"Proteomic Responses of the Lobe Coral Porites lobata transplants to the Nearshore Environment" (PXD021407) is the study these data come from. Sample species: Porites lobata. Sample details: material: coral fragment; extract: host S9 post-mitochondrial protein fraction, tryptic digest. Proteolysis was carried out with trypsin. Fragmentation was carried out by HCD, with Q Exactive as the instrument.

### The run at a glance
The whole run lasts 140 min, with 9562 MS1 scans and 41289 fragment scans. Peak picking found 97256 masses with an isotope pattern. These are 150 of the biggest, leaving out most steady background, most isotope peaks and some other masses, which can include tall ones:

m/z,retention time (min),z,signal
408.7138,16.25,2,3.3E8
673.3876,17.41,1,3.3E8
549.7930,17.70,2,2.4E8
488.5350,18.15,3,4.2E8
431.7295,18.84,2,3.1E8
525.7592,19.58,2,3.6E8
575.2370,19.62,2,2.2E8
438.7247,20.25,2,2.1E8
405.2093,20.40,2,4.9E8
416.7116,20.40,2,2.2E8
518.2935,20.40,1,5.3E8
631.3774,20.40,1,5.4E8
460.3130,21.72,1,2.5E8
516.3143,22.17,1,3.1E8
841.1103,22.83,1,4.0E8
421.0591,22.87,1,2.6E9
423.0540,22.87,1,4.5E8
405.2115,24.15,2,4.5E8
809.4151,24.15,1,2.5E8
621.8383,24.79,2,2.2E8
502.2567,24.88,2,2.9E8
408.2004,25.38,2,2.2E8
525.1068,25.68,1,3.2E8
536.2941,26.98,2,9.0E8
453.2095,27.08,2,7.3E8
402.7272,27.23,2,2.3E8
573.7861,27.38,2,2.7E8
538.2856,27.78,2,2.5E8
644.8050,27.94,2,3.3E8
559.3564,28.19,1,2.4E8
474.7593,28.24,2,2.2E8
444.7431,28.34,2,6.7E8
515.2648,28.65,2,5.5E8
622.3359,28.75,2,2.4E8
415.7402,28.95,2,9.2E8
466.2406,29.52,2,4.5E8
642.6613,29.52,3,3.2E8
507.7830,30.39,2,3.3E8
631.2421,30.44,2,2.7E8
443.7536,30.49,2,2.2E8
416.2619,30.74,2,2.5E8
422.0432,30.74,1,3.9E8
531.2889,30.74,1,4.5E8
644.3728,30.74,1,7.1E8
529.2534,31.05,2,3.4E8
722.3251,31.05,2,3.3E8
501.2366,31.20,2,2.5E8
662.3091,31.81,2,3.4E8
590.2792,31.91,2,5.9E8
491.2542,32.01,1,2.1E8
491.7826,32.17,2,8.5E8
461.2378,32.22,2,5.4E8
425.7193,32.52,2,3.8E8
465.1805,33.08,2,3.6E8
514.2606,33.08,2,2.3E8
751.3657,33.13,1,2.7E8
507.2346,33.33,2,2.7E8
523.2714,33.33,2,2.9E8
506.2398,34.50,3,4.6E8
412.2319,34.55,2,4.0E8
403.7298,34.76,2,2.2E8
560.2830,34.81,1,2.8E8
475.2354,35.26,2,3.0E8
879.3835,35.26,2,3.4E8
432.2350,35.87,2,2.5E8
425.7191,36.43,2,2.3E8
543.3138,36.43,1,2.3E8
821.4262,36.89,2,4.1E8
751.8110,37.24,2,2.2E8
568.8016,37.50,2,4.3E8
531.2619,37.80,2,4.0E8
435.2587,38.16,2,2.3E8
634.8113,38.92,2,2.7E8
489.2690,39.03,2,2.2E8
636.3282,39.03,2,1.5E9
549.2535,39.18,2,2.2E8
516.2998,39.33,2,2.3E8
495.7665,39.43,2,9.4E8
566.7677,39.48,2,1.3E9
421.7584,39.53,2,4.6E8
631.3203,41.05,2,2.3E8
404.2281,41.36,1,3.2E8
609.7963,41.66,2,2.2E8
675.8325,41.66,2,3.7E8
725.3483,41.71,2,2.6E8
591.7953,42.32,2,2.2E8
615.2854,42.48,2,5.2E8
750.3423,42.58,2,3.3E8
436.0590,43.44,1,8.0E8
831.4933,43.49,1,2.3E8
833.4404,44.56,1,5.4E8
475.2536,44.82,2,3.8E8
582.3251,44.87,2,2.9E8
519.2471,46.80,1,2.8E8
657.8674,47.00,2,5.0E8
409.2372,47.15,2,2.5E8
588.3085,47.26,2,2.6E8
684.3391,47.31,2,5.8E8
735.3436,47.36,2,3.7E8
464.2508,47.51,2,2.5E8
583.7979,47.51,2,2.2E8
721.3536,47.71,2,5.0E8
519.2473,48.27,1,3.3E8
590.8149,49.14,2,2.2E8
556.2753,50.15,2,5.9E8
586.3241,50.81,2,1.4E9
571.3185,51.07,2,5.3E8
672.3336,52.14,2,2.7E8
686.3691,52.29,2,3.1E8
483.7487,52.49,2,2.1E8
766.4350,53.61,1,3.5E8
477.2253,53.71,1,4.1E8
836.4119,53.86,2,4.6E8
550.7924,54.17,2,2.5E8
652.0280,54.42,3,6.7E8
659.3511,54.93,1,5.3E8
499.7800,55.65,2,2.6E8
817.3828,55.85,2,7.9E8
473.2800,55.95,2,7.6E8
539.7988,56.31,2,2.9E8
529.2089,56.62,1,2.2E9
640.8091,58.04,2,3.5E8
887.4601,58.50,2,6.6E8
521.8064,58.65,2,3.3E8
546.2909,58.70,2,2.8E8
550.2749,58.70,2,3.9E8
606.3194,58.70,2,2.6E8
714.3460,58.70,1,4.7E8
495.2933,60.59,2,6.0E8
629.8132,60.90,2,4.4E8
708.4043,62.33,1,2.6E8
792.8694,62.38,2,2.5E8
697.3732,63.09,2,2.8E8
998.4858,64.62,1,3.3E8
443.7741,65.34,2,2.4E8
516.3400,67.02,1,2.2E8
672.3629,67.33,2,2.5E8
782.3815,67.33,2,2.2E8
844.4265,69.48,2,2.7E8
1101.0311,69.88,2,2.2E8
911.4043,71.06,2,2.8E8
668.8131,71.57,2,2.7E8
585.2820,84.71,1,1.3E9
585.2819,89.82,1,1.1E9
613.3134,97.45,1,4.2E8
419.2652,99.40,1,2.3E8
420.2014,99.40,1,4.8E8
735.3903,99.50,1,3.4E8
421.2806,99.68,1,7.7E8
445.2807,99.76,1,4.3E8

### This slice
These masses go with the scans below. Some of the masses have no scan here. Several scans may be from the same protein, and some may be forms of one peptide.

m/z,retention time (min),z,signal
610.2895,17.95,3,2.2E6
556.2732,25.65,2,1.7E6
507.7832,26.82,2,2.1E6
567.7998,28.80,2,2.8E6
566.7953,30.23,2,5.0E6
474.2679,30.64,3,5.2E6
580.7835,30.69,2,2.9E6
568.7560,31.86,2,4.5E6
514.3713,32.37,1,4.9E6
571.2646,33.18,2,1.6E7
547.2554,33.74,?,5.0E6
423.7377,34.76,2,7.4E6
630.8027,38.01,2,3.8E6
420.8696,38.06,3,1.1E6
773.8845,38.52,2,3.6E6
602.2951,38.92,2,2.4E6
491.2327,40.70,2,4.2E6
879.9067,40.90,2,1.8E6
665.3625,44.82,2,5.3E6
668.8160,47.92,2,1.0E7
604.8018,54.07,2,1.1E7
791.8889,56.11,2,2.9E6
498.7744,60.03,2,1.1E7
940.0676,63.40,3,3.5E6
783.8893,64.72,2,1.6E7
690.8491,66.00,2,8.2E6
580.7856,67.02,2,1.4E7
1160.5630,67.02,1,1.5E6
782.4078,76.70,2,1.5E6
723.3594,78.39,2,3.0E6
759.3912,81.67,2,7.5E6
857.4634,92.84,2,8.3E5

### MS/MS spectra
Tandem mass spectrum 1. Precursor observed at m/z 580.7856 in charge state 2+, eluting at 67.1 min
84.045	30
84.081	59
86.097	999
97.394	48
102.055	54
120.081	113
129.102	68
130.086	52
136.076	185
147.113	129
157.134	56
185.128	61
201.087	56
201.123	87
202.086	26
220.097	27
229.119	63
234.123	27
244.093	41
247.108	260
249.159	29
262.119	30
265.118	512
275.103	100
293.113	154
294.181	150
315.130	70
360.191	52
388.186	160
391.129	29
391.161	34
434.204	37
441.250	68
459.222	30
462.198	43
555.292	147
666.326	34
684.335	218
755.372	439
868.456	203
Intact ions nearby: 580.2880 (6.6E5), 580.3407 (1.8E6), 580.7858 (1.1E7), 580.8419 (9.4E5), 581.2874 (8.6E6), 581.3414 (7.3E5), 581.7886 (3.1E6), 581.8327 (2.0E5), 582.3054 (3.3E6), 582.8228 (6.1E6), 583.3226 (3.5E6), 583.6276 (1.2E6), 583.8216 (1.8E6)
Peak identities:
147.11: y1
294.18: y2
441.25: y3
555.29: y4
684.34: y5
755.37: y6
868.46: y7
293.11: b2
129.10: y1-H2O
130.09: y1-NH3
666.33: y5-H2O
275.10: b2-H2O
388.19: b3-H2O
459.22: b4-H2O
102.06: a1
265.12: a2
157.13: LA-CO internal
185.13: LA internal
201.09: AE internal
234.12: NF-CO internal
244.09: EN internal
262.12: NF internal
315.13: AEN internal
391.16: ENF internal
462.20: AENF internal
84.05: Imm-E-H2O
84.08: Imm-K-NH3
86.10: Imm-L/I
120.08: Imm-F
136.08: Imm-Y
Peptide: EYLAENFFK
Certainty: 99%
Also possible: none in contention
Protein: GTP:AMP phosphotransferase, mitochondrial (PLOB_00043887, A0ABN8PI07)

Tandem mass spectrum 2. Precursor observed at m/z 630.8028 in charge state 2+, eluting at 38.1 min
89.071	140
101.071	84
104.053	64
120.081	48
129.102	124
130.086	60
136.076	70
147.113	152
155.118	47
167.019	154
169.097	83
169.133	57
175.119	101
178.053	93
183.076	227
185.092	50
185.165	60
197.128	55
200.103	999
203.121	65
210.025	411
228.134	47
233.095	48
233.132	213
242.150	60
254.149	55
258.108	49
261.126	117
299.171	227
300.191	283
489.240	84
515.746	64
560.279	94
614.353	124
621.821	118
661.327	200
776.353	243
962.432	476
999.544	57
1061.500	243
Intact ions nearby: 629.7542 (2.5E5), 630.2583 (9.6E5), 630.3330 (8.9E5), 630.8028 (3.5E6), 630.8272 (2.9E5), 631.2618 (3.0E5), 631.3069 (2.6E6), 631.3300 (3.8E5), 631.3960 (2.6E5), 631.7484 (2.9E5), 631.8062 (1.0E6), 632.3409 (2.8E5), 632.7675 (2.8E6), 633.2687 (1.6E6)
Peak identities:
175.12: y1
489.24: y4
560.28: y5
661.33: y6
776.35: y7
962.43: y8
1061.50: y9
200.10: b2
299.17: b3
183.08: b2-NH3
228.13: QV internal
258.11: QE internal
101.07: Imm-Q
Peptide: AQVWDTAGQER
Certainty: 99%
Also possible: none in contention
Protein: Uncharacterized protein (PLOB_00003821, A0ABN8Q8R5)

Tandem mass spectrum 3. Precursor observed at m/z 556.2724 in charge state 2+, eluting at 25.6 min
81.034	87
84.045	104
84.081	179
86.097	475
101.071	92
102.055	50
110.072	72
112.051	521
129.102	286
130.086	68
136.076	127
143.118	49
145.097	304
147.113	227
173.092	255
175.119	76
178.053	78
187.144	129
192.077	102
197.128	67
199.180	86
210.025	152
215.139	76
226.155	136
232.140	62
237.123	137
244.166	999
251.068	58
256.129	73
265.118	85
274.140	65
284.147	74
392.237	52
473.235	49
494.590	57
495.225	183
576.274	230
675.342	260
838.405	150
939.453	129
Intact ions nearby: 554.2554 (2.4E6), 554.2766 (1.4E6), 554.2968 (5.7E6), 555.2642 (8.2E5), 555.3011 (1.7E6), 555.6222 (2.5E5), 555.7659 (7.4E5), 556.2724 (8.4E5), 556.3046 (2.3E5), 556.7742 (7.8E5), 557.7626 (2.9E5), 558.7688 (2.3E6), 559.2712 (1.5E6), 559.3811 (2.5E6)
Peak identities:
175.12: y1
232.14: y2
576.27: y5
675.34: y6
838.41: y7
939.45: y8
173.09: b2
274.14: b3
256.13: b3-H2O
145.10: a2
84.05: Imm-E-H2O
102.06: Imm-E
136.08: Imm-Y
Peptide: TATYVNTEGR
Certainty: 99%
Also possible: none in contention
Protein: NADH-ubiquinone oxidoreductase 75 kDa subunit, mitochondrial (PLOB_00033950, A0ABN8P0E2)

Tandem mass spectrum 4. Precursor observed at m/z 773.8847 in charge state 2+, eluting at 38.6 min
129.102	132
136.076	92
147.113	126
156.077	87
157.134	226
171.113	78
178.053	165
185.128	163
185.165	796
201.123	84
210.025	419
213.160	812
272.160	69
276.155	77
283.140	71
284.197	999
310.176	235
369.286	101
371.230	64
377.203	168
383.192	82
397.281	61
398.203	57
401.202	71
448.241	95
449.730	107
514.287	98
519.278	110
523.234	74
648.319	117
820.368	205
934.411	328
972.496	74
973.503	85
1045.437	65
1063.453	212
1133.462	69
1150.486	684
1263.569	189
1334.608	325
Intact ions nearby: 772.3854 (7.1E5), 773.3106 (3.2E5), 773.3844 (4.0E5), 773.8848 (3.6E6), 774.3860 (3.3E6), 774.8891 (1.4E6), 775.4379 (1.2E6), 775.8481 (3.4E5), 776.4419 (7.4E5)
Peak identities:
147.11: y1
276.16: y2
377.20: y3
448.24: y4
519.28: y5
648.32: y6
820.37: y8
934.41: y9
1063.45: y10
1150.49: y11
1263.57: y12
1334.61: y13
213.16: b2
284.20: b3
397.28: b4
129.10: y1-H2O
1045.44: y10-H2O
1133.46: y11-NH3
185.17: a2
369.29: a4
157.13: AL-CO internal
171.11: VA internal
185.13: AL internal
201.12: LS internal
272.16: ALS internal
371.23: VALS internal
401.20: ALSE internal
Peptide: LVALSENGDEAATEK
Certainty: 99%
Also possible: none in contention
Protein: ABC transporter domain-containing protein (PLOB_00018640, A0ABN8NI27)

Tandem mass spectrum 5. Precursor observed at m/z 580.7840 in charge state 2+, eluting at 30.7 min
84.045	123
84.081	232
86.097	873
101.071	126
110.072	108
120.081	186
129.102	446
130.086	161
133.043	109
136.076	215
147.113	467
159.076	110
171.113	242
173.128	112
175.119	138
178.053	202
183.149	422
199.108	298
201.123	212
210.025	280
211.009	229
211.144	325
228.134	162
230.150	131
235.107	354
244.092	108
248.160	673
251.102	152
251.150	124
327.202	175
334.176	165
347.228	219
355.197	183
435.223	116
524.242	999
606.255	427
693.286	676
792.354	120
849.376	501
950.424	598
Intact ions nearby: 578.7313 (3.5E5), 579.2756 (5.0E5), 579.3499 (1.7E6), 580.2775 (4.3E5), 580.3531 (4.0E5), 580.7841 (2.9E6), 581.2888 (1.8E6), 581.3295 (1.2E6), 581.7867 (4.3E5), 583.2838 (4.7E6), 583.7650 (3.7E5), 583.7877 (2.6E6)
Peak identities:
147.11: y1
606.26: y5
693.29: y6
792.35: y7
849.38: y8
950.42: y9
524.24: y10(2+)
211.14: b2
129.10: y1-H2O
130.09: y1-NH3
183.15: a2
159.08: TG internal
171.11: PT-CO internal
199.11: PT internal
355.20: PTGV internal
84.08: Imm-K-NH3
86.10: Imm-L/I
133.04: Imm-C(cam)
Peptide: LPTGVSPSC[+57.0215]DK
Certainty: 99%
Also possible: none in contention
Protein: EGF-like domain-containing protein (PLOB_00000925, A0ABN8N6V8)

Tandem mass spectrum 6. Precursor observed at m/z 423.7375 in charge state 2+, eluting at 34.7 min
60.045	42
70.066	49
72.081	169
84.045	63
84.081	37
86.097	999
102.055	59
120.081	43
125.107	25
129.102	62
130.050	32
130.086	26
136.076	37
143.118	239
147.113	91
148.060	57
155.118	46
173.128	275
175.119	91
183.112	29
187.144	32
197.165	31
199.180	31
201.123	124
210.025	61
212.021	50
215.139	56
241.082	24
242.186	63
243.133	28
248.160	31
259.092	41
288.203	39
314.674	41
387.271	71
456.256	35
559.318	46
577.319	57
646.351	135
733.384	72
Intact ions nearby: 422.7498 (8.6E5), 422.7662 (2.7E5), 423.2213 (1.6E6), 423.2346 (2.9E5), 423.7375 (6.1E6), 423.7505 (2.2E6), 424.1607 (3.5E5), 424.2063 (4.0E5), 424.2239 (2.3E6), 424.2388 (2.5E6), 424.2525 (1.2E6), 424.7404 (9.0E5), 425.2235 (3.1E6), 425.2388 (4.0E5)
Peak identities:
175.12: y1
288.20: y2
387.27: y3
559.32: y5
646.35: y6
733.38: y7
201.12: b2
314.67: y6-H2O(2+)
183.11: b2-H2O
173.13: a2
60.05: Imm-S
72.08: Imm-V
86.10: Imm-L/I
Peptide: LSSGDVLR
Certainty: 99%
Also possible: none in contention
Protein: GTP:AMP phosphotransferase, mitochondrial (PLOB_00043887, A0ABN8PI07)

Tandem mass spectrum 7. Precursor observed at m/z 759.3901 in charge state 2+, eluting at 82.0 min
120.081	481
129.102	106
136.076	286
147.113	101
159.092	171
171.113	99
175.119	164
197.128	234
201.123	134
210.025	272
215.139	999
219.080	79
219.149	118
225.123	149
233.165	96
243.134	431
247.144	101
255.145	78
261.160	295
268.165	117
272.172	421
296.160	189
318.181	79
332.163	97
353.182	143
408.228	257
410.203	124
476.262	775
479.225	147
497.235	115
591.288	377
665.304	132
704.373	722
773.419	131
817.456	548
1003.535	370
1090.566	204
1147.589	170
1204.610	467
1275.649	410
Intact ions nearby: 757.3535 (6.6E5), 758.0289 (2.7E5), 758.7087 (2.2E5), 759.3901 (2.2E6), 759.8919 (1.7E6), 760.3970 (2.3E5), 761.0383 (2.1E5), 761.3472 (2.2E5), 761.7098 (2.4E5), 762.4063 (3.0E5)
Peak identities:
175.12: y1
272.17: y2
476.26: y4
591.29: y5
704.37: y6
817.46: y7
1003.54: y8
1090.57: y9
1147.59: y10
1204.61: y11
1275.65: y12
243.13: b2
255.15: y2-NH3
225.12: b2-H2O
296.16: b3-H2O
353.18: b4-H2O
410.20: b5-H2O
497.24: b6-H2O
215.14: a2
120.08: Imm-F
159.09: Imm-W
Peptide: ELAGGSWLLDGFPR
Certainty: 99%
Also possible: none in contention
Protein: GTP:AMP phosphotransferase, mitochondrial (PLOB_00043887, A0ABN8PI07)

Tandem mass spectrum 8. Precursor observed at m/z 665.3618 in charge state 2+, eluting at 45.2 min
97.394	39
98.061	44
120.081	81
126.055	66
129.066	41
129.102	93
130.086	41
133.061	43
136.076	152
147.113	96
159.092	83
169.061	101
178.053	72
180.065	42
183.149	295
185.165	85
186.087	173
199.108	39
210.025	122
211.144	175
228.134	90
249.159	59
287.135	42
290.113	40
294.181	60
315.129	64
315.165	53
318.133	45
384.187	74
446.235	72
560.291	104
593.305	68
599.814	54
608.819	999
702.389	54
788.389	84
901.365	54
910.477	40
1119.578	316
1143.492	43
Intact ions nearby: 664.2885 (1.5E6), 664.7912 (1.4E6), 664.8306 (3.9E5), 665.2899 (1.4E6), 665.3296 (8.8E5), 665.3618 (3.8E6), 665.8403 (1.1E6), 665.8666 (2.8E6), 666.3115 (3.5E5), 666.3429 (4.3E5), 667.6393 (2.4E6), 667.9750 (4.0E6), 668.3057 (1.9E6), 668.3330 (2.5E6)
Peak identities:
147.11: y1
294.18: y2
593.31: y5
1119.58: y10
560.29: y10(2+)
608.82: y11(2+)
211.14: b2
129.10: y1-H2O
130.09: y1-NH3
599.81: y11-H2O(2+)
183.15: a2
199.11: PT internal
120.08: Imm-F
Peptide: IPPTNTIGNQFK
Certainty: 90%
Also possible: none in contention
Protein: phenylalanine--tRNA ligase (PLOB_00018473, A0ABN8RBQ6)

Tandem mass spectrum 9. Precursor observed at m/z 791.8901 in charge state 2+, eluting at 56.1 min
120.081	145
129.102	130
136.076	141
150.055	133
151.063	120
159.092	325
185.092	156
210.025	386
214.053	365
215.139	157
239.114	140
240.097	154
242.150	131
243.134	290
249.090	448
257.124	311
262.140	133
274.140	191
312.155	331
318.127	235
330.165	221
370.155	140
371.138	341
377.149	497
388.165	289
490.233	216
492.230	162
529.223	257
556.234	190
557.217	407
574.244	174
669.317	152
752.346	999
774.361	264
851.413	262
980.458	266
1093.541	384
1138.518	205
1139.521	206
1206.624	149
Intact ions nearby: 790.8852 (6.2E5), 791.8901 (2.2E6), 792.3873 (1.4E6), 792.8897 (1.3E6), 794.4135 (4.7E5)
Peak identities:
262.14: y2
492.23: y4
752.35: y6
851.41: y7
980.46: y8
1093.54: y9
1206.62: y10
249.09: b2
377.15: b3
490.23: b4
129.10: y1-H2O
185.09: b2-CH4SO
136.08: Imm-Y
Peptide: TM[+15.9949]QLLEVPYTEDK
Certainty: 99%
Also possible: none in contention
Protein: phenylalanine--tRNA ligase (PLOB_00018473, A0ABN8RBQ6)

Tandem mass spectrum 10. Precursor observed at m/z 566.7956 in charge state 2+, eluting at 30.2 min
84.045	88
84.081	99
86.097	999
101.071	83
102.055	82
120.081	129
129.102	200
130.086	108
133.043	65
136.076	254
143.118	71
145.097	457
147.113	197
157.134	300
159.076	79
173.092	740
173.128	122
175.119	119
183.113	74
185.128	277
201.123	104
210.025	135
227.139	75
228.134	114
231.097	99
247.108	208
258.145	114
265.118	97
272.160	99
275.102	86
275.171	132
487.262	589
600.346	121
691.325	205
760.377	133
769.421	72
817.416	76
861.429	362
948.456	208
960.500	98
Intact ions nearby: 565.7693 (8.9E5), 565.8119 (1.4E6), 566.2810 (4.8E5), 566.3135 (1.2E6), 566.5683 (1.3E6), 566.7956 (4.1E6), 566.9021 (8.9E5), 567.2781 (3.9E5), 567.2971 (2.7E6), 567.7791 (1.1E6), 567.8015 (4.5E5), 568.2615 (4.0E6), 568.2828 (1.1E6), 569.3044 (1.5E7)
Peak identities:
175.12: y1
487.26: y4
600.35: y5
760.38: y6
861.43: y7
948.46: y8
185.13: b2
272.16: b3
157.13: a2
159.08: AS internal
84.05: Imm-Q-NH3
86.10: Imm-L/I
101.07: Imm-Q
133.04: Imm-C(cam)
Peptide: IASTC[+57.0215]IPSQR
Certainty: 85%
Also possible: something unlisted (prob. 15%)
Protein: EGF-like domain-containing protein (PLOB_00000925, A0ABN8N6V8)

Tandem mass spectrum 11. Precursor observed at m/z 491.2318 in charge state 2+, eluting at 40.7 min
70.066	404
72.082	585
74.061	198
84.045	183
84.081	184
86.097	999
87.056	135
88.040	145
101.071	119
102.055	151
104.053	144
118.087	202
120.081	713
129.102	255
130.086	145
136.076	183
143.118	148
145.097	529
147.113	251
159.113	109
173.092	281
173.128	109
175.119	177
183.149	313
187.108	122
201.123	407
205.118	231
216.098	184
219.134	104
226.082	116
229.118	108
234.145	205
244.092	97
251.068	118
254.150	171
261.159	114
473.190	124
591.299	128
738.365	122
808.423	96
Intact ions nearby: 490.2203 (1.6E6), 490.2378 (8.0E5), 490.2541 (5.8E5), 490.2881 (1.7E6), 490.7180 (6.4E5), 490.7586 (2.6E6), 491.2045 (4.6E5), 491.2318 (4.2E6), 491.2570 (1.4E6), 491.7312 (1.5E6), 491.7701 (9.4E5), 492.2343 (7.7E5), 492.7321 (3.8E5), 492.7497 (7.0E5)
Peak identities:
147.11: y1
234.15: y2
591.30: y5
738.37: y6
244.09: b2
129.10: y1-H2O
130.09: y1-NH3
226.08: b2-H2O
87.06: a1
216.10: a2
84.05: Imm-E-H2O
84.08: Imm-K-NH3
86.10: Imm-L/I
88.04: Imm-D
102.06: Imm-E
120.08: Imm-F
Peptide: NEFDLESK
Certainty: 70%
Also possible: something unlisted (prob. 30%)
Protein: Uncharacterized protein (PLOB_00003821, A0ABN8Q8R5), if the peptide is right

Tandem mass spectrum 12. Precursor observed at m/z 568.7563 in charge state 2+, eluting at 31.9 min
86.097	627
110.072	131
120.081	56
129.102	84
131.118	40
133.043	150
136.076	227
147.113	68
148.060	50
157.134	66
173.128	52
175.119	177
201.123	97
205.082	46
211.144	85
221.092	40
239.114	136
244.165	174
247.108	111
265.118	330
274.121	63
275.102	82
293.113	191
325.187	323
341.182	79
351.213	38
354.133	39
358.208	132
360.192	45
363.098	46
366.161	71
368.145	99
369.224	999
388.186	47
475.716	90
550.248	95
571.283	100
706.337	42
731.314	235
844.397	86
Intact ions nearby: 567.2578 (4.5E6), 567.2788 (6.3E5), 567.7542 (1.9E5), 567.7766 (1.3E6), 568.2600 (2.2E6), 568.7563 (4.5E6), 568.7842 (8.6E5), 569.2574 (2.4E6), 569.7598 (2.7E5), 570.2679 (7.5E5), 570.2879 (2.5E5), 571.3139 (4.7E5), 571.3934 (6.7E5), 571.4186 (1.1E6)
Peak identities:
175.12: y1
369.22: y3
571.28: y5
731.31: y6
366.16: y6(2+)
844.40: y7
293.11: b2
351.21: y3-H2O
275.10: b2-H2O
388.19: b3-H2O
265.12: a2
274.12: IC[+57.0215] internal
363.10: C[+57.0215]SD internal
86.10: Imm-L/I
133.04: Imm-C(cam)
136.08: Imm-Y
Peptide: EYIC[+57.0215]SDPPR
Certainty: 99%
Also possible: none in contention
Protein: GTP cyclohydrolase 1 feedback regulatory protein (PLOB_00007503, A0ABN8QJS7)

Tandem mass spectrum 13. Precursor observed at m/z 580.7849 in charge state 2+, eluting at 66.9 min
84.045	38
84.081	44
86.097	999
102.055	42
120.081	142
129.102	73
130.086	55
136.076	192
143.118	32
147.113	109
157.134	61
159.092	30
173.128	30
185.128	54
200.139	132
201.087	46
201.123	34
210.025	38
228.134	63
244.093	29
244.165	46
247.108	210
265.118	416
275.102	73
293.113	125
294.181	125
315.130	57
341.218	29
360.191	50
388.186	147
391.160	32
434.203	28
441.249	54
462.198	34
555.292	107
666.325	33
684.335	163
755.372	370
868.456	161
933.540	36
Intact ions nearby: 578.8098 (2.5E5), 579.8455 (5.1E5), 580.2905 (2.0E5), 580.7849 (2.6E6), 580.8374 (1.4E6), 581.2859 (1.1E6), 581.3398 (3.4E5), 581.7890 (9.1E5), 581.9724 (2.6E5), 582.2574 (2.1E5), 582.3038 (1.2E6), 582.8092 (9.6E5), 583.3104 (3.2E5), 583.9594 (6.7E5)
The same precursor as scan 1 and at about the same time. The peaks in common include scan 1's b2, y1, y2, y3, y4, y5, y6 and y7.
Peak identities:
147.11: y1
294.18: y2
441.25: y3
555.29: y4
684.34: y5
755.37: y6
868.46: y7
293.11: b2
129.10: y1-H2O
130.09: y1-NH3
666.33: y5-H2O
275.10: b2-H2O
388.19: b3-H2O
102.06: a1
265.12: a2
157.13: LA-CO internal
185.13: LA internal
201.09: AE internal
244.09: EN internal
315.13: AEN internal
391.16: ENF internal
462.20: AENF internal
84.05: Imm-E-H2O
84.08: Imm-K-NH3
86.10: Imm-L/I
120.08: Imm-F
136.08: Imm-Y
Peptide: EYLAENFFK
Certainty: 99%
Also possible: none in contention
Protein: GTP:AMP phosphotransferase, mitochondrial (PLOB_00043887, A0ABN8PI07)

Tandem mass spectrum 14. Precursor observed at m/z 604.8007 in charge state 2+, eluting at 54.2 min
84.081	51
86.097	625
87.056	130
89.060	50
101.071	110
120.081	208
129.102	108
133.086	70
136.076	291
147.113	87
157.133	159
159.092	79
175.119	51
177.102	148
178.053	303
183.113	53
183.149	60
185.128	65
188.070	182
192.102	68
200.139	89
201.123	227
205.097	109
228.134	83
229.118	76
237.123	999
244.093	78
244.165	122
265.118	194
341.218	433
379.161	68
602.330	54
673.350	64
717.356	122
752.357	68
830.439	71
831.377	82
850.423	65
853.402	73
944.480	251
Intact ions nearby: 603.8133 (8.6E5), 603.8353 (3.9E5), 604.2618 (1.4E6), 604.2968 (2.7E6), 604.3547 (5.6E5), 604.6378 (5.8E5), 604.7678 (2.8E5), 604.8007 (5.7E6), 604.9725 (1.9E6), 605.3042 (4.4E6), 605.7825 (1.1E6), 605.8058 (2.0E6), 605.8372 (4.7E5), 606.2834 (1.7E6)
Peak identities:
147.11: y1
244.17: y2
341.22: y3
602.33: y5
717.36: y6
830.44: y7
944.48: y8
265.12: b2
379.16: b3
129.10: y1-H2O
237.12: a2
200.14: NL-CO internal
201.12: LD-CO internal
228.13: NL internal
229.12: LD internal
84.08: Imm-K-NH3
86.10: Imm-L/I
87.06: Imm-N
120.08: Imm-F
136.08: Imm-Y
Peptide: TYNLDFNPPK
Certainty: 99%
Also possible: none in contention
Protein: GTP:AMP phosphotransferase, mitochondrial (PLOB_00043887, A0ABN8PI07)

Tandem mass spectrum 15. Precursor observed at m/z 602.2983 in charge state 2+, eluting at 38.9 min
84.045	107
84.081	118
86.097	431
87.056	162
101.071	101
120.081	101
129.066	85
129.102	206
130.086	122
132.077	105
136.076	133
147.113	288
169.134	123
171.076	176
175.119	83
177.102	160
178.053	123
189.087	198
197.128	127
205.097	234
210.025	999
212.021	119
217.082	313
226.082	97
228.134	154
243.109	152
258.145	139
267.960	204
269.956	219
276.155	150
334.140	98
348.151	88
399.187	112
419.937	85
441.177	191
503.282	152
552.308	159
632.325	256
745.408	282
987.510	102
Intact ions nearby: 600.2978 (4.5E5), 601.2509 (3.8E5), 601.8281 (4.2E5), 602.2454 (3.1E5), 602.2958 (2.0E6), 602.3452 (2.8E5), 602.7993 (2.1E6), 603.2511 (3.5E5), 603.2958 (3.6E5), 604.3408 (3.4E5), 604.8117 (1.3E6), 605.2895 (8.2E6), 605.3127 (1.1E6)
Peak identities:
147.11: y1
276.16: y2
503.28: y4
632.33: y5
745.41: y6
987.51: y8
217.08: b2
129.10: y1-H2O
130.09: y1-NH3
258.15: y2-H2O
441.18: b4-H2O
189.09: a2
84.05: Imm-E-H2O
84.08: Imm-K-NH3
86.10: Imm-L/I
87.06: Imm-N
101.07: Imm-Q
Peptide: TDNQLENLEK
Certainty: 99%
Also possible: none in contention
Protein: Charged multivesicular body protein 6 (PLOB_00004740, A0ABN8N727)

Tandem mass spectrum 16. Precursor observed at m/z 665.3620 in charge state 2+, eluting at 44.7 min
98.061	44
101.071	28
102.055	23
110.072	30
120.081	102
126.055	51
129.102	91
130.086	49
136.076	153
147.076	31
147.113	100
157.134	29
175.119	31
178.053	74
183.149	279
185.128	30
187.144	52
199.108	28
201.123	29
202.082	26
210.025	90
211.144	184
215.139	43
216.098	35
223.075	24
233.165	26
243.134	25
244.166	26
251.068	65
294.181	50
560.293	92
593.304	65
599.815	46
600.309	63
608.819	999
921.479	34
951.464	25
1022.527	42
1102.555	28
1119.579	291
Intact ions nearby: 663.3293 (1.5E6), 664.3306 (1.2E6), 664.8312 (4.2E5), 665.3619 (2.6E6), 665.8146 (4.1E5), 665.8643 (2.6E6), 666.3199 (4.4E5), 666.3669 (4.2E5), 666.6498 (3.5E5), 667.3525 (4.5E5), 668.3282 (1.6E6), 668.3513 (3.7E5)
The same precursor as scan 8. Shared peaks include that scan's b2, y1, y2, y5, y10, y10(2+) and y11(2+).
Peak identities:
147.11: y1
294.18: y2
593.30: y5
921.48: y8
1022.53: y9
1119.58: y10
560.29: y10(2+)
608.82: y11(2+)
211.14: b2
129.10: y1-H2O
130.09: y1-NH3
1102.56: y10-NH3
599.82: y11-H2O(2+)
600.31: y11-NH3(2+)
183.15: a2
187.14: TI-CO internal
199.11: PT internal
215.14: TI internal
216.10: TN internal
101.07: Imm-Q
120.08: Imm-F
Peptide: IPPTNTIGNQFK
Certainty: 99%
Also possible: none in contention
Protein: phenylalanine--tRNA ligase (PLOB_00018473, A0ABN8RBQ6)

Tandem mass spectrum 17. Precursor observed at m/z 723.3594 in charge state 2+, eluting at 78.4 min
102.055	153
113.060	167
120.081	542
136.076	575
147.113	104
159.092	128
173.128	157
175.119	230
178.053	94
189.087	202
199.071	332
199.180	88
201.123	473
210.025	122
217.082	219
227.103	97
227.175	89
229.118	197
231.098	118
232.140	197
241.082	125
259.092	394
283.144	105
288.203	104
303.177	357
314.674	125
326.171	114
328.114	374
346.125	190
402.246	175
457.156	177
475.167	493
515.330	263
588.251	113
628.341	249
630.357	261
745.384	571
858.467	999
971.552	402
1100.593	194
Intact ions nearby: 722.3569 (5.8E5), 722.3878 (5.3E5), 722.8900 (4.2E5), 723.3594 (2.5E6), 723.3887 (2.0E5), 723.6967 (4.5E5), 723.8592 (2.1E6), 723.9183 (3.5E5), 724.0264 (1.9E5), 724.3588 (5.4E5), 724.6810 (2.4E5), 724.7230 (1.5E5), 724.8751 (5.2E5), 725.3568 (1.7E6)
Peak identities:
175.12: y1
232.14: y2
303.18: y3
402.25: y4
515.33: y5
630.36: y6
745.38: y7
858.47: y8
971.55: y9
1100.59: y10
217.08: b2
346.13: b3
475.17: b4
588.25: b5
199.07: b2-H2O
328.11: b3-H2O
457.16: b4-H2O
189.09: a2
199.18: IL-CO internal
201.12: LD-CO internal
227.18: IL internal
229.12: LD internal
231.10: TE internal
241.08: EE-H2O internal
259.09: EE internal
102.06: Imm-E
Peptide: DTEEILDDLVAGR
Certainty: 99%
Also possible: none in contention
Protein: NADH dehydrogenase [ubiquinone] flavoprotein 2, mitochondrial (PLOB_00004467, A0ABN8N7E7)

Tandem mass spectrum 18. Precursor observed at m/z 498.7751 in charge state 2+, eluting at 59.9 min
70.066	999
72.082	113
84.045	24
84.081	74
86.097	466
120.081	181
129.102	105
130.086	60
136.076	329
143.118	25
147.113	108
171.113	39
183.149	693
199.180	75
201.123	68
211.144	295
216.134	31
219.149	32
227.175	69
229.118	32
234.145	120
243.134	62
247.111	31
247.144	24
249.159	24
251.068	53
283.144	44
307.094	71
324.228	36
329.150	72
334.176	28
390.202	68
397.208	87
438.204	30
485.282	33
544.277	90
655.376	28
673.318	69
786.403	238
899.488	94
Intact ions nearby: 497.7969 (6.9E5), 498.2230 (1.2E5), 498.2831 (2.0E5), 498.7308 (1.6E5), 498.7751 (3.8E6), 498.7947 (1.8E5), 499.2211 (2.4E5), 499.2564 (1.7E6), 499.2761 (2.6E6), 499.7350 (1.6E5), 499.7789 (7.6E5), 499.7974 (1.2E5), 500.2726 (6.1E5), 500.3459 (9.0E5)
Peak identities:
147.11: y1
234.15: y2
397.21: y3
544.28: y4
673.32: y5
786.40: y6
899.49: y7
211.14: b2
324.23: b3
129.10: y1-H2O
130.09: y1-NH3
216.13: y2-H2O
183.15: a2
199.18: LL-CO internal
227.18: LL internal
243.13: LE internal
390.20: LEF internal
70.07: Imm-P
84.05: Imm-E-H2O
84.08: Imm-K-NH3
86.10: Imm-L/I
120.08: Imm-F
136.08: Imm-Y
Peptide: PLLEFYSK
Certainty: 99%
Also possible: none in contention
Protein: GTP:AMP phosphotransferase, mitochondrial (PLOB_00043887, A0ABN8PI07)

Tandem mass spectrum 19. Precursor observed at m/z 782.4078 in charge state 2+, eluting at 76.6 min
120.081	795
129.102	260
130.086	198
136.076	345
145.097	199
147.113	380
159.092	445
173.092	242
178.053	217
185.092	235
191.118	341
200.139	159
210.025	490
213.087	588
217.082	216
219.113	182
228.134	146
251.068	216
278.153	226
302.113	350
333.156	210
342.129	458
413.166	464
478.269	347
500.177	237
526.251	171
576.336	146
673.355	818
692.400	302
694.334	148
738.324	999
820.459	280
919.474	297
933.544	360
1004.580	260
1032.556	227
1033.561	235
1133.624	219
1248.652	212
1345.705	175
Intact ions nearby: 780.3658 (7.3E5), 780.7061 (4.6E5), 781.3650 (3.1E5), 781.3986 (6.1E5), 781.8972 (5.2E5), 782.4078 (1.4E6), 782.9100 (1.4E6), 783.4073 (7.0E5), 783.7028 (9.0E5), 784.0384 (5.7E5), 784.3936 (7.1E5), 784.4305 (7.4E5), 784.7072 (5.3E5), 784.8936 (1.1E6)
Peak identities:
147.11: y1
278.15: y2
478.27: y4
692.40: y6
820.46: y7
933.54: y8
1004.58: y9
1133.62: y10
1248.65: y11
1345.71: y12
673.36: y12(2+)
219.11: b2
129.10: y1-H2O
130.09: y1-NH3
191.12: a2
342.13: PDE internal
413.17: APDE internal
526.25: PDEAL internal
120.08: Imm-F
Peptide: FAPDEALQTISLMK
Certainty: 99%
Also possible: none in contention
Protein: Hcy-binding domain-containing protein (PLOB_00033521, A0ABN8P3K7)

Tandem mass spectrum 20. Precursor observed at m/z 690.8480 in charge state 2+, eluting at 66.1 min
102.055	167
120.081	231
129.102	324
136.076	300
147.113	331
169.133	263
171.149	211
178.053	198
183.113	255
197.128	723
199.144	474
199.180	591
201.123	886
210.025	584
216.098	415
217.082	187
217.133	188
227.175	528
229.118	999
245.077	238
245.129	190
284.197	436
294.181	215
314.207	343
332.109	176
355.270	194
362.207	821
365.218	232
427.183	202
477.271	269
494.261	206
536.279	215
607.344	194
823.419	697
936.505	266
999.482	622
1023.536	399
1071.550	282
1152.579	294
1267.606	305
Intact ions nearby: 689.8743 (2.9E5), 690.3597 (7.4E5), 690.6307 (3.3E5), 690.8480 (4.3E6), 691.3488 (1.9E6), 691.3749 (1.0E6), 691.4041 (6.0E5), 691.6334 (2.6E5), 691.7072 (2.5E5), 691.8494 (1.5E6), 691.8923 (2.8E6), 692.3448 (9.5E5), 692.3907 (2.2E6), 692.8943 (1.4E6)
Peak identities:
147.11: y1
294.18: y2
365.22: y3
494.26: y4
607.34: y5
823.42: y7
936.51: y8
1023.54: y9
1152.58: y10
1267.61: y11
229.12: b2
129.10: y1-H2O
427.18: b4-H2O
201.12: a2
332.11: DES internal
102.06: Imm-E
120.08: Imm-F
Peptide: IDESLSELEAFK
Certainty: 99%
Also possible: none in contention
Protein: maleylacetoacetate isomerase (PLOB_00008825, A0ABN8QNK9)

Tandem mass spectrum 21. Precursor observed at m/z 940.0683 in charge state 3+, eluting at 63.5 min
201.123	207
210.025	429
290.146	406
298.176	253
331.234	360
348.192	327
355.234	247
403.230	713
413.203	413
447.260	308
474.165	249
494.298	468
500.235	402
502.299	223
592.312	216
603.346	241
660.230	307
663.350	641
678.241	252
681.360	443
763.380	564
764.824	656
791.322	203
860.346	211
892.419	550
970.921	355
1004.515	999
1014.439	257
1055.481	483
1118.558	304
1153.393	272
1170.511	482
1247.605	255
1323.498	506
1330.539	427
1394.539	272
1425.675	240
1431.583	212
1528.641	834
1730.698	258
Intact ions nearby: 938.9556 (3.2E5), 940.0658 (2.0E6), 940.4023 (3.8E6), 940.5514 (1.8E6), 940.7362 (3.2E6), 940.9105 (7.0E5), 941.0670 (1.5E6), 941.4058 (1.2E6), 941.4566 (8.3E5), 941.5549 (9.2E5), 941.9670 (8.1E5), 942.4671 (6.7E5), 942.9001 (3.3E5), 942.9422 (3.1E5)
Peak identities: no assignments
Peptide: unidentified

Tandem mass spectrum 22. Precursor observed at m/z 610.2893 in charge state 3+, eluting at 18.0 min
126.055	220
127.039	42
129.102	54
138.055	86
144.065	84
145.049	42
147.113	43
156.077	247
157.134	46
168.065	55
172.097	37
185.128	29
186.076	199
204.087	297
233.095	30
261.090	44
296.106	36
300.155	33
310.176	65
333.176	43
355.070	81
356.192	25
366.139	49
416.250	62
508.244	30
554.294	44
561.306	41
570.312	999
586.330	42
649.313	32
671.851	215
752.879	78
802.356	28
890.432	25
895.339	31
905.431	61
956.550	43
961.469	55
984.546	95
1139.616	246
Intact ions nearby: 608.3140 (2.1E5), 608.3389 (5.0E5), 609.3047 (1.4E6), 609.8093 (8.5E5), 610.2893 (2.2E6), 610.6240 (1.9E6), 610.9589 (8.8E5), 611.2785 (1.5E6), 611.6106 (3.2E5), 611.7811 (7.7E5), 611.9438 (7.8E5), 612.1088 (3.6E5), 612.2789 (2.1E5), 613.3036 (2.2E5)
Peak identities: no assignments
Peptide: no reliable match

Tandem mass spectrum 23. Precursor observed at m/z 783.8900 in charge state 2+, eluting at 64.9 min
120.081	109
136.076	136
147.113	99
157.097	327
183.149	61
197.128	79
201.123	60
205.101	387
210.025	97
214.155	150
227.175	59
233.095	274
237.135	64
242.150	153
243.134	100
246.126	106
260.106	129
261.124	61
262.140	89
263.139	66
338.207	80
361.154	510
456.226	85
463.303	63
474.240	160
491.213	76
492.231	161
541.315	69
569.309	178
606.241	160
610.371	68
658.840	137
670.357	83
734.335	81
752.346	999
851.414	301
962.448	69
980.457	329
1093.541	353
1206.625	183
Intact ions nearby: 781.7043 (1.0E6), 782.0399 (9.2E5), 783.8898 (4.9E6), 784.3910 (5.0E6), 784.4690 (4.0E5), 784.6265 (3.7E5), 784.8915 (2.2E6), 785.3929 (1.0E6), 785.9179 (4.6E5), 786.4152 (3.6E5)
Against scan 9, this peptide measures about 16.00 Da lighter. Shared peaks include scan 9's y2, y4, y6, y7, y8, y9 and y10. Moved by the same mass: that scan's b2 to 233.10, b3 to 361.15, b4 to 474.24.
Peak identities:
147.11: y1
262.14: y2
492.23: y4
752.35: y6
851.41: y7
980.46: y8
1093.54: y9
1206.63: y10
233.10: b2
361.15: b3
474.24: b4
734.34: y6-H2O
962.45: y8-H2O
658.84: y11-H2O(2+)
456.23: b4-H2O
569.31: b5-H2O
205.10: a2
197.13: VP internal
214.16: QL-CO internal
227.18: LL internal
242.15: QL internal
243.13: LE internal
260.11: MQ internal
261.12: PY internal
491.21: PYTE internal
606.24: PYTED internal
136.08: Imm-Y
Peptide: TMQLLEVPYTEDK
Certainty: 99%
Also possible: none in contention
Protein: phenylalanine--tRNA ligase (PLOB_00018473, A0ABN8RBQ6)

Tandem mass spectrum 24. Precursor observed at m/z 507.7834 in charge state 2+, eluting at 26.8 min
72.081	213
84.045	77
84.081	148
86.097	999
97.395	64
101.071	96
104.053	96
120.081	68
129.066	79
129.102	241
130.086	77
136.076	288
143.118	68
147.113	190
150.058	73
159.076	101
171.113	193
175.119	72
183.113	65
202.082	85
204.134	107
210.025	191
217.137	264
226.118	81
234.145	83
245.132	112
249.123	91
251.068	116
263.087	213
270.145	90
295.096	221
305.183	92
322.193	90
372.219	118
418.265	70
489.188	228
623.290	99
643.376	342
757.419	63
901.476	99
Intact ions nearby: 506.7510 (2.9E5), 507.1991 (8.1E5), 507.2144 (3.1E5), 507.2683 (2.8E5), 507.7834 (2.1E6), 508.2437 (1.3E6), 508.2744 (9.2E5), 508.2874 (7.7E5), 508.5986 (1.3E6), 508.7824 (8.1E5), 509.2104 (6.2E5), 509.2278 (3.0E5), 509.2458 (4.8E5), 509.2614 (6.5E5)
Peak identities:
147.11: y1
204.13: y2
305.18: y3
418.27: y4
643.38: y6
322.19: y6(2+)
757.42: y7
901.48: y9
171.11: b2
129.10: y1-H2O
130.09: y1-NH3
143.12: a2
84.05: Imm-Q-NH3
84.08: Imm-K-NH3
86.10: Imm-L/I
101.07: Imm-Q
Peptide: LGSNPQLTGK
Certainty: 99%
Also possible: none in contention
Protein: Hydantoinase (PLOB_00045647, A0ABN8N0F3)

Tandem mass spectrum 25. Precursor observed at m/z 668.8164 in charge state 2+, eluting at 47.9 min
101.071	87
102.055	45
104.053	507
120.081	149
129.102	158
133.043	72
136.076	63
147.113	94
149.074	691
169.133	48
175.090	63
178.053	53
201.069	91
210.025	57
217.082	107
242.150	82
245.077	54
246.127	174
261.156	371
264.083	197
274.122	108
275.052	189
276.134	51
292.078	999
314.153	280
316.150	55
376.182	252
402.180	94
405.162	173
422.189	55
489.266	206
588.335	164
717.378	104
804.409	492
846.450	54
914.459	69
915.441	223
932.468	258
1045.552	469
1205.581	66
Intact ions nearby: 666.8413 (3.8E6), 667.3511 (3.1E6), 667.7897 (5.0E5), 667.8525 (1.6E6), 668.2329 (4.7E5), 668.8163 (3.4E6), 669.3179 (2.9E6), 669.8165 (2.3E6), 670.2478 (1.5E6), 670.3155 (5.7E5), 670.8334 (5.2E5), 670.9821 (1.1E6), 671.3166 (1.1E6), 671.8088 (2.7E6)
Peak identities:
147.11: y1
261.16: y3
376.18: y4
489.27: y5
588.34: y6
717.38: y7
804.41: y8
932.47: y9
1045.55: y10
1205.58: y11
292.08: b2
405.16: b3
129.10: y1-H2O
914.46: y9-H2O
915.44: y9-NH3
264.08: a2
217.08: SE internal
242.15: LQ internal
246.13: C[+57.0215]L-CO internal
274.12: C[+57.0215]L internal
316.15: SEV internal
402.18: C[+57.0215]LQ internal
101.07: Imm-Q
102.06: Imm-E
104.05: Imm-M
133.04: Imm-C(cam)
Peptide: MC[+57.0215]LQSEVIDGGK
Certainty: 99%
Also possible: none in contention
Protein: phenylalanine--tRNA ligase (PLOB_00018473, A0ABN8RBQ6)

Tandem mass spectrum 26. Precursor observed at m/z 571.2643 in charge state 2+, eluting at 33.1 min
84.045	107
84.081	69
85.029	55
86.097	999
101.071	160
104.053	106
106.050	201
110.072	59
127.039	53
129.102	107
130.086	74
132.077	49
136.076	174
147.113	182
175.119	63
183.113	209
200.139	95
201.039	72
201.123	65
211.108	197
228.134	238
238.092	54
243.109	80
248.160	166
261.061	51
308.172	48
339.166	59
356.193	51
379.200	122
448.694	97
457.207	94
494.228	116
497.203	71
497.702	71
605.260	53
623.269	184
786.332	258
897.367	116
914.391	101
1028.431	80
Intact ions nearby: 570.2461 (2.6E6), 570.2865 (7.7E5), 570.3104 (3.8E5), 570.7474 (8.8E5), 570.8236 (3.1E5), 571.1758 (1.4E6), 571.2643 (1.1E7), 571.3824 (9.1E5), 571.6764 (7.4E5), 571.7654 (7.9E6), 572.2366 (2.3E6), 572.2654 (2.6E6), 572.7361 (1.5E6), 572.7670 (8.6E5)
Peak identities:
147.11: y1
248.16: y2
379.20: y3
494.23: y4
623.27: y5
786.33: y6
914.39: y7
1028.43: y8
228.13: b2
356.19: b3
129.10: y1-H2O
130.09: y1-NH3
605.26: y5-H2O
897.37: y7-NH3
448.69: y7-H2O(2+)
211.11: b2-NH3
339.17: b3-NH3
200.14: a2
243.11: NQ internal
84.05: Imm-E-H2O
84.08: Imm-K-NH3
86.10: Imm-L/I
101.07: Imm-Q
104.05: Imm-M
136.08: Imm-Y
Peptide: LNQYEDMTK
Certainty: 99%
Also possible: none in contention
Protein: GTP:AMP phosphotransferase, mitochondrial (PLOB_00043887, A0ABN8PI07)

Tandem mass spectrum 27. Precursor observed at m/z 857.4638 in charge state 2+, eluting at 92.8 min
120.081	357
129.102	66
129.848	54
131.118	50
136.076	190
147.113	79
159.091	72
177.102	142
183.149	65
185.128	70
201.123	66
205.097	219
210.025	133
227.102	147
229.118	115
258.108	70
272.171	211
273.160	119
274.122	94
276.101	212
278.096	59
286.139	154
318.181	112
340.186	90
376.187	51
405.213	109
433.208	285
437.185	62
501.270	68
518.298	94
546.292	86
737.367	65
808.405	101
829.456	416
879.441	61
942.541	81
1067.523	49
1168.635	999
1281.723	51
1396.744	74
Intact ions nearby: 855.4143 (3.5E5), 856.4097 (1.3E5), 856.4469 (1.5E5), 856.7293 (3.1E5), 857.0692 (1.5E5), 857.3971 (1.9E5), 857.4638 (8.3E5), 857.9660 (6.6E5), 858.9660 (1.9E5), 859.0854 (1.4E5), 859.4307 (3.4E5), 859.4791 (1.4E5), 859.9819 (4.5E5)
Peak identities: no assignments
Peptide: not identified

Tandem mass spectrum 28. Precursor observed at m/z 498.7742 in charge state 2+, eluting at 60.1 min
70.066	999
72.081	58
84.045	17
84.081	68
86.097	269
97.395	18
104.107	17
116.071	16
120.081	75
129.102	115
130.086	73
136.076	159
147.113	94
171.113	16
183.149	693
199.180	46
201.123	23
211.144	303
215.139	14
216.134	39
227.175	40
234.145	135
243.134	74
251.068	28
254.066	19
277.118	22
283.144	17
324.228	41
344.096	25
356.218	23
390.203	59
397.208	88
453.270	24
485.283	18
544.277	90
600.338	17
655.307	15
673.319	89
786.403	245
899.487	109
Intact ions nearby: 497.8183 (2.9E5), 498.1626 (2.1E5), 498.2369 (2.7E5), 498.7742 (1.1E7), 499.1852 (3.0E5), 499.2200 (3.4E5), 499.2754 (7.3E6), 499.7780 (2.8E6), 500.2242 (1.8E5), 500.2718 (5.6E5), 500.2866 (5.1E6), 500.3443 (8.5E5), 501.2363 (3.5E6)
Same precursor as scan 18 and at about the same time. The peaks in common include that scan's b3, y1, y2, y3, y4, y5, y6 and y7.
Peak identities:
147.11: y1
234.15: y2
397.21: y3
544.28: y4
673.32: y5
786.40: y6
899.49: y7
211.14: b2
324.23: b3
453.27: b4
600.34: b5
129.10: y1-H2O
130.09: y1-NH3
216.13: y2-H2O
655.31: y5-H2O
183.15: a2
199.18: LL-CO internal
215.14: LE-CO internal
227.18: LL internal
243.13: LE internal
277.12: EF internal
356.22: LLE internal
390.20: LEF internal
70.07: Imm-P
84.05: Imm-E-H2O
84.08: Imm-K-NH3
86.10: Imm-L/I
120.08: Imm-F
136.08: Imm-Y
Peptide: PLLEFYSK
Certainty: 99%
Also possible: none in contention
Protein: GTP:AMP phosphotransferase, mitochondrial (PLOB_00043887, A0ABN8PI07)

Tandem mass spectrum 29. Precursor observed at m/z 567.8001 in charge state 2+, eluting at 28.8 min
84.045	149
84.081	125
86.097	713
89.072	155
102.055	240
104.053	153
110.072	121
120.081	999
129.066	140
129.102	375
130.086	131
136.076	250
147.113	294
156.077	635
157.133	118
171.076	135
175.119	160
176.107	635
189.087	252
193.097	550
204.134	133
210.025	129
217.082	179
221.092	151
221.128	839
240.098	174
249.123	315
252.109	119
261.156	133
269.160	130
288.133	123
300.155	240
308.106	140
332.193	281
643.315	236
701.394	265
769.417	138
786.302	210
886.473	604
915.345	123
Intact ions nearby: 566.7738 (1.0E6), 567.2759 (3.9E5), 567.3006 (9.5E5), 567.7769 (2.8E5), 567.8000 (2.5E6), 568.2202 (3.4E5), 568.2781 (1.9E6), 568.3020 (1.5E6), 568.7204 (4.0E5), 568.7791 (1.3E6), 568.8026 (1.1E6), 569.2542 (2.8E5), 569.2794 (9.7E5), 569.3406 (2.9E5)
Peak identities:
147.11: y1
261.16: y2
332.19: y3
701.39: y7
886.47: y10
249.12: b2
129.10: y1-H2O
130.09: y1-NH3
288.13: b3-H2O
221.13: a2
129.07: GA internal
84.05: Imm-Q-NH3
84.08: Imm-K-NH3
86.10: Imm-L/I
120.08: Imm-F
Peptide: FTGGAGQAIANK
Certainty: 90%
Also possible: none in contention
Protein: EGF-like domain-containing protein (PLOB_00000925, A0ABN8N6V8)

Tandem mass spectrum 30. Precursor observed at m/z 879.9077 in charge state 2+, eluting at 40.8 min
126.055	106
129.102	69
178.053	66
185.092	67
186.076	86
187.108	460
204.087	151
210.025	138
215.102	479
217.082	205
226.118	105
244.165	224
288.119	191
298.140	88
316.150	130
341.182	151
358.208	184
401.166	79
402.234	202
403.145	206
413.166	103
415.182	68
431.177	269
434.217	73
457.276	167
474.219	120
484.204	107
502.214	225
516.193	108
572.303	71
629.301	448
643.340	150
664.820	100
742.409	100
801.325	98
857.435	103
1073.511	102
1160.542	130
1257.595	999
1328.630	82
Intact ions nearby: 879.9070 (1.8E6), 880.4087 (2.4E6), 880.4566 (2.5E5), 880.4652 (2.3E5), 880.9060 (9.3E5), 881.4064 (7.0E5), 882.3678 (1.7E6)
Peak identities:
244.17: y2
358.21: y3
457.28: y4
572.30: y5
643.34: y6
742.41: y7
857.44: y8
1073.51: y10
1160.54: y11
1257.60: y12
629.30: y12(2+)
1328.63: y13
664.82: y13(2+)
215.10: b2
316.15: b3
431.18: b4
502.21: b5
129.10: y1-H2O
341.18: y3-NH3
298.14: b3-H2O
413.17: b4-H2O
484.20: b5-H2O
187.11: a2
474.22: a5
185.09: PS internal
217.08: TD internal
288.12: TDA internal
401.17: PSSE internal
415.18: EDVA internal
516.19: PSSED internal
Peptide: DVTDAPSSEDVADVNPK
Certainty: 99%
Also possible: none in contention
Protein: Tudor domain-containing protein (PLOB_00017307, A0ABN8REU6)

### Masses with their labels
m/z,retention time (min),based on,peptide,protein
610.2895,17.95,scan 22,no label,-
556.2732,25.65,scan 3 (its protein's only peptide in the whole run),TATYVNTEGR,"NADH-ubiquinone oxidoreductase 75 kDa subunit, mitochondrial (A0ABN8P0E2) (rests on one peptide)"
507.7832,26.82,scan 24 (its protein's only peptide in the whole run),LGSNPQLTGK,Hydantoinase (A0ABN8N0F3) (rests on one peptide)
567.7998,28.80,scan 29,FTGGAGQAIANK,EGF-like domain-containing protein (A0ABN8N6V8)
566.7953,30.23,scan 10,IASTC[+57.0215]IPSQR,EGF-like domain-containing protein (A0ABN8N6V8)
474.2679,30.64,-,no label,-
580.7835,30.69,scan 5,LPTGVSPSC[+57.0215]DK,EGF-like domain-containing protein (A0ABN8N6V8)
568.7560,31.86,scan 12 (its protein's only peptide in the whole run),EYIC[+57.0215]SDPPR,GTP cyclohydrolase 1 feedback regulatory protein (A0ABN8QJS7) (rests on one peptide)
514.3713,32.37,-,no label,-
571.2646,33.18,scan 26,LNQYEDMTK,"GTP:AMP phosphotransferase, mitochondrial (A0ABN8PI07)"
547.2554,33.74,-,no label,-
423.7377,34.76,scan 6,LSSGDVLR,"GTP:AMP phosphotransferase, mitochondrial (A0ABN8PI07)"
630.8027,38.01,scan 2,AQVWDTAGQER,Uncharacterized protein (A0ABN8Q8R5)
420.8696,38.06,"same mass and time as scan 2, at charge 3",AQVWDTAGQER,Uncharacterized protein (A0ABN8Q8R5)
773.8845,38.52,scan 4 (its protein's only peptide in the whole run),LVALSENGDEAATEK,ABC transporter domain-containing protein (A0ABN8NI27) (rests on one peptide)
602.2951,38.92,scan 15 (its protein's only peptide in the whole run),TDNQLENLEK,Charged multivesicular body protein 6 (A0ABN8N727) (rests on one peptide)
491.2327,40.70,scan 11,NEFDLESK (uncertain),"Uncharacterized protein (A0ABN8Q8R5), if the peptide is right"
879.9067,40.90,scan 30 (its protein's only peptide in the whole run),DVTDAPSSEDVADVNPK,Tudor domain-containing protein (A0ABN8REU6) (rests on one peptide)
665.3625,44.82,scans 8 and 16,IPPTNTIGNQFK,phenylalanine--tRNA ligase (A0ABN8RBQ6)
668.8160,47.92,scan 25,MC[+57.0215]LQSEVIDGGK,phenylalanine--tRNA ligase (A0ABN8RBQ6)
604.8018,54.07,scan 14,TYNLDFNPPK,"GTP:AMP phosphotransferase, mitochondrial (A0ABN8PI07)"
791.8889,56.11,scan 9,TM[+15.9949]QLLEVPYTEDK,phenylalanine--tRNA ligase (A0ABN8RBQ6)
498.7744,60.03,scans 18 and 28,PLLEFYSK,"GTP:AMP phosphotransferase, mitochondrial (A0ABN8PI07)"
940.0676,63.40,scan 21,no label,-
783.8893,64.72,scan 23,TMQLLEVPYTEDK,phenylalanine--tRNA ligase (A0ABN8RBQ6)
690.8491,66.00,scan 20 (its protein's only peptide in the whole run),IDESLSELEAFK,maleylacetoacetate isomerase (A0ABN8QNK9) (rests on one peptide)
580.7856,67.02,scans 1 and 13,EYLAENFFK,"GTP:AMP phosphotransferase, mitochondrial (A0ABN8PI07)"
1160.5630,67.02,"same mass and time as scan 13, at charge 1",EYLAENFFK,"GTP:AMP phosphotransferase, mitochondrial (A0ABN8PI07)"
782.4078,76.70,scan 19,FAPDEALQTISLMK,Hcy-binding domain-containing protein (A0ABN8P3K7)
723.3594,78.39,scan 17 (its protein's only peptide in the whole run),DTEEILDDLVAGR,"NADH dehydrogenase [ubiquinone] flavoprotein 2, mitochondrial (A0ABN8N7E7) (rests on one peptide)"
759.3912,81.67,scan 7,ELAGGSWLLDGFPR,"GTP:AMP phosphotransferase, mitochondrial (A0ABN8PI07)"
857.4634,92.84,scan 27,no label,-

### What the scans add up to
- Scans 1, 6, 7, 13, 14, 18, 26 and 28: 6 peptides of GTP:AMP phosphotransferase, mitochondrial (PLOB_00043887, A0ABN8PI07). These scans cover residues 62-69, 107-120, 163-172, 199-215 and 236-244 of its 245 residues.
- Scans 5, 10 and 29: 3 peptides of EGF-like domain-containing protein (PLOB_00000925, A0ABN8N6V8). These scans cover residues 735-746, 1397-1407 and 1424-1433 of its 1500 residues.
- Scans 8, 9, 16, 23 and 25: 3 peptides of phenylalanine--tRNA ligase (PLOB_00018473, A0ABN8RBQ6). These scans cover residues 137-148, 184-195 and 321-333 of its 395 residues.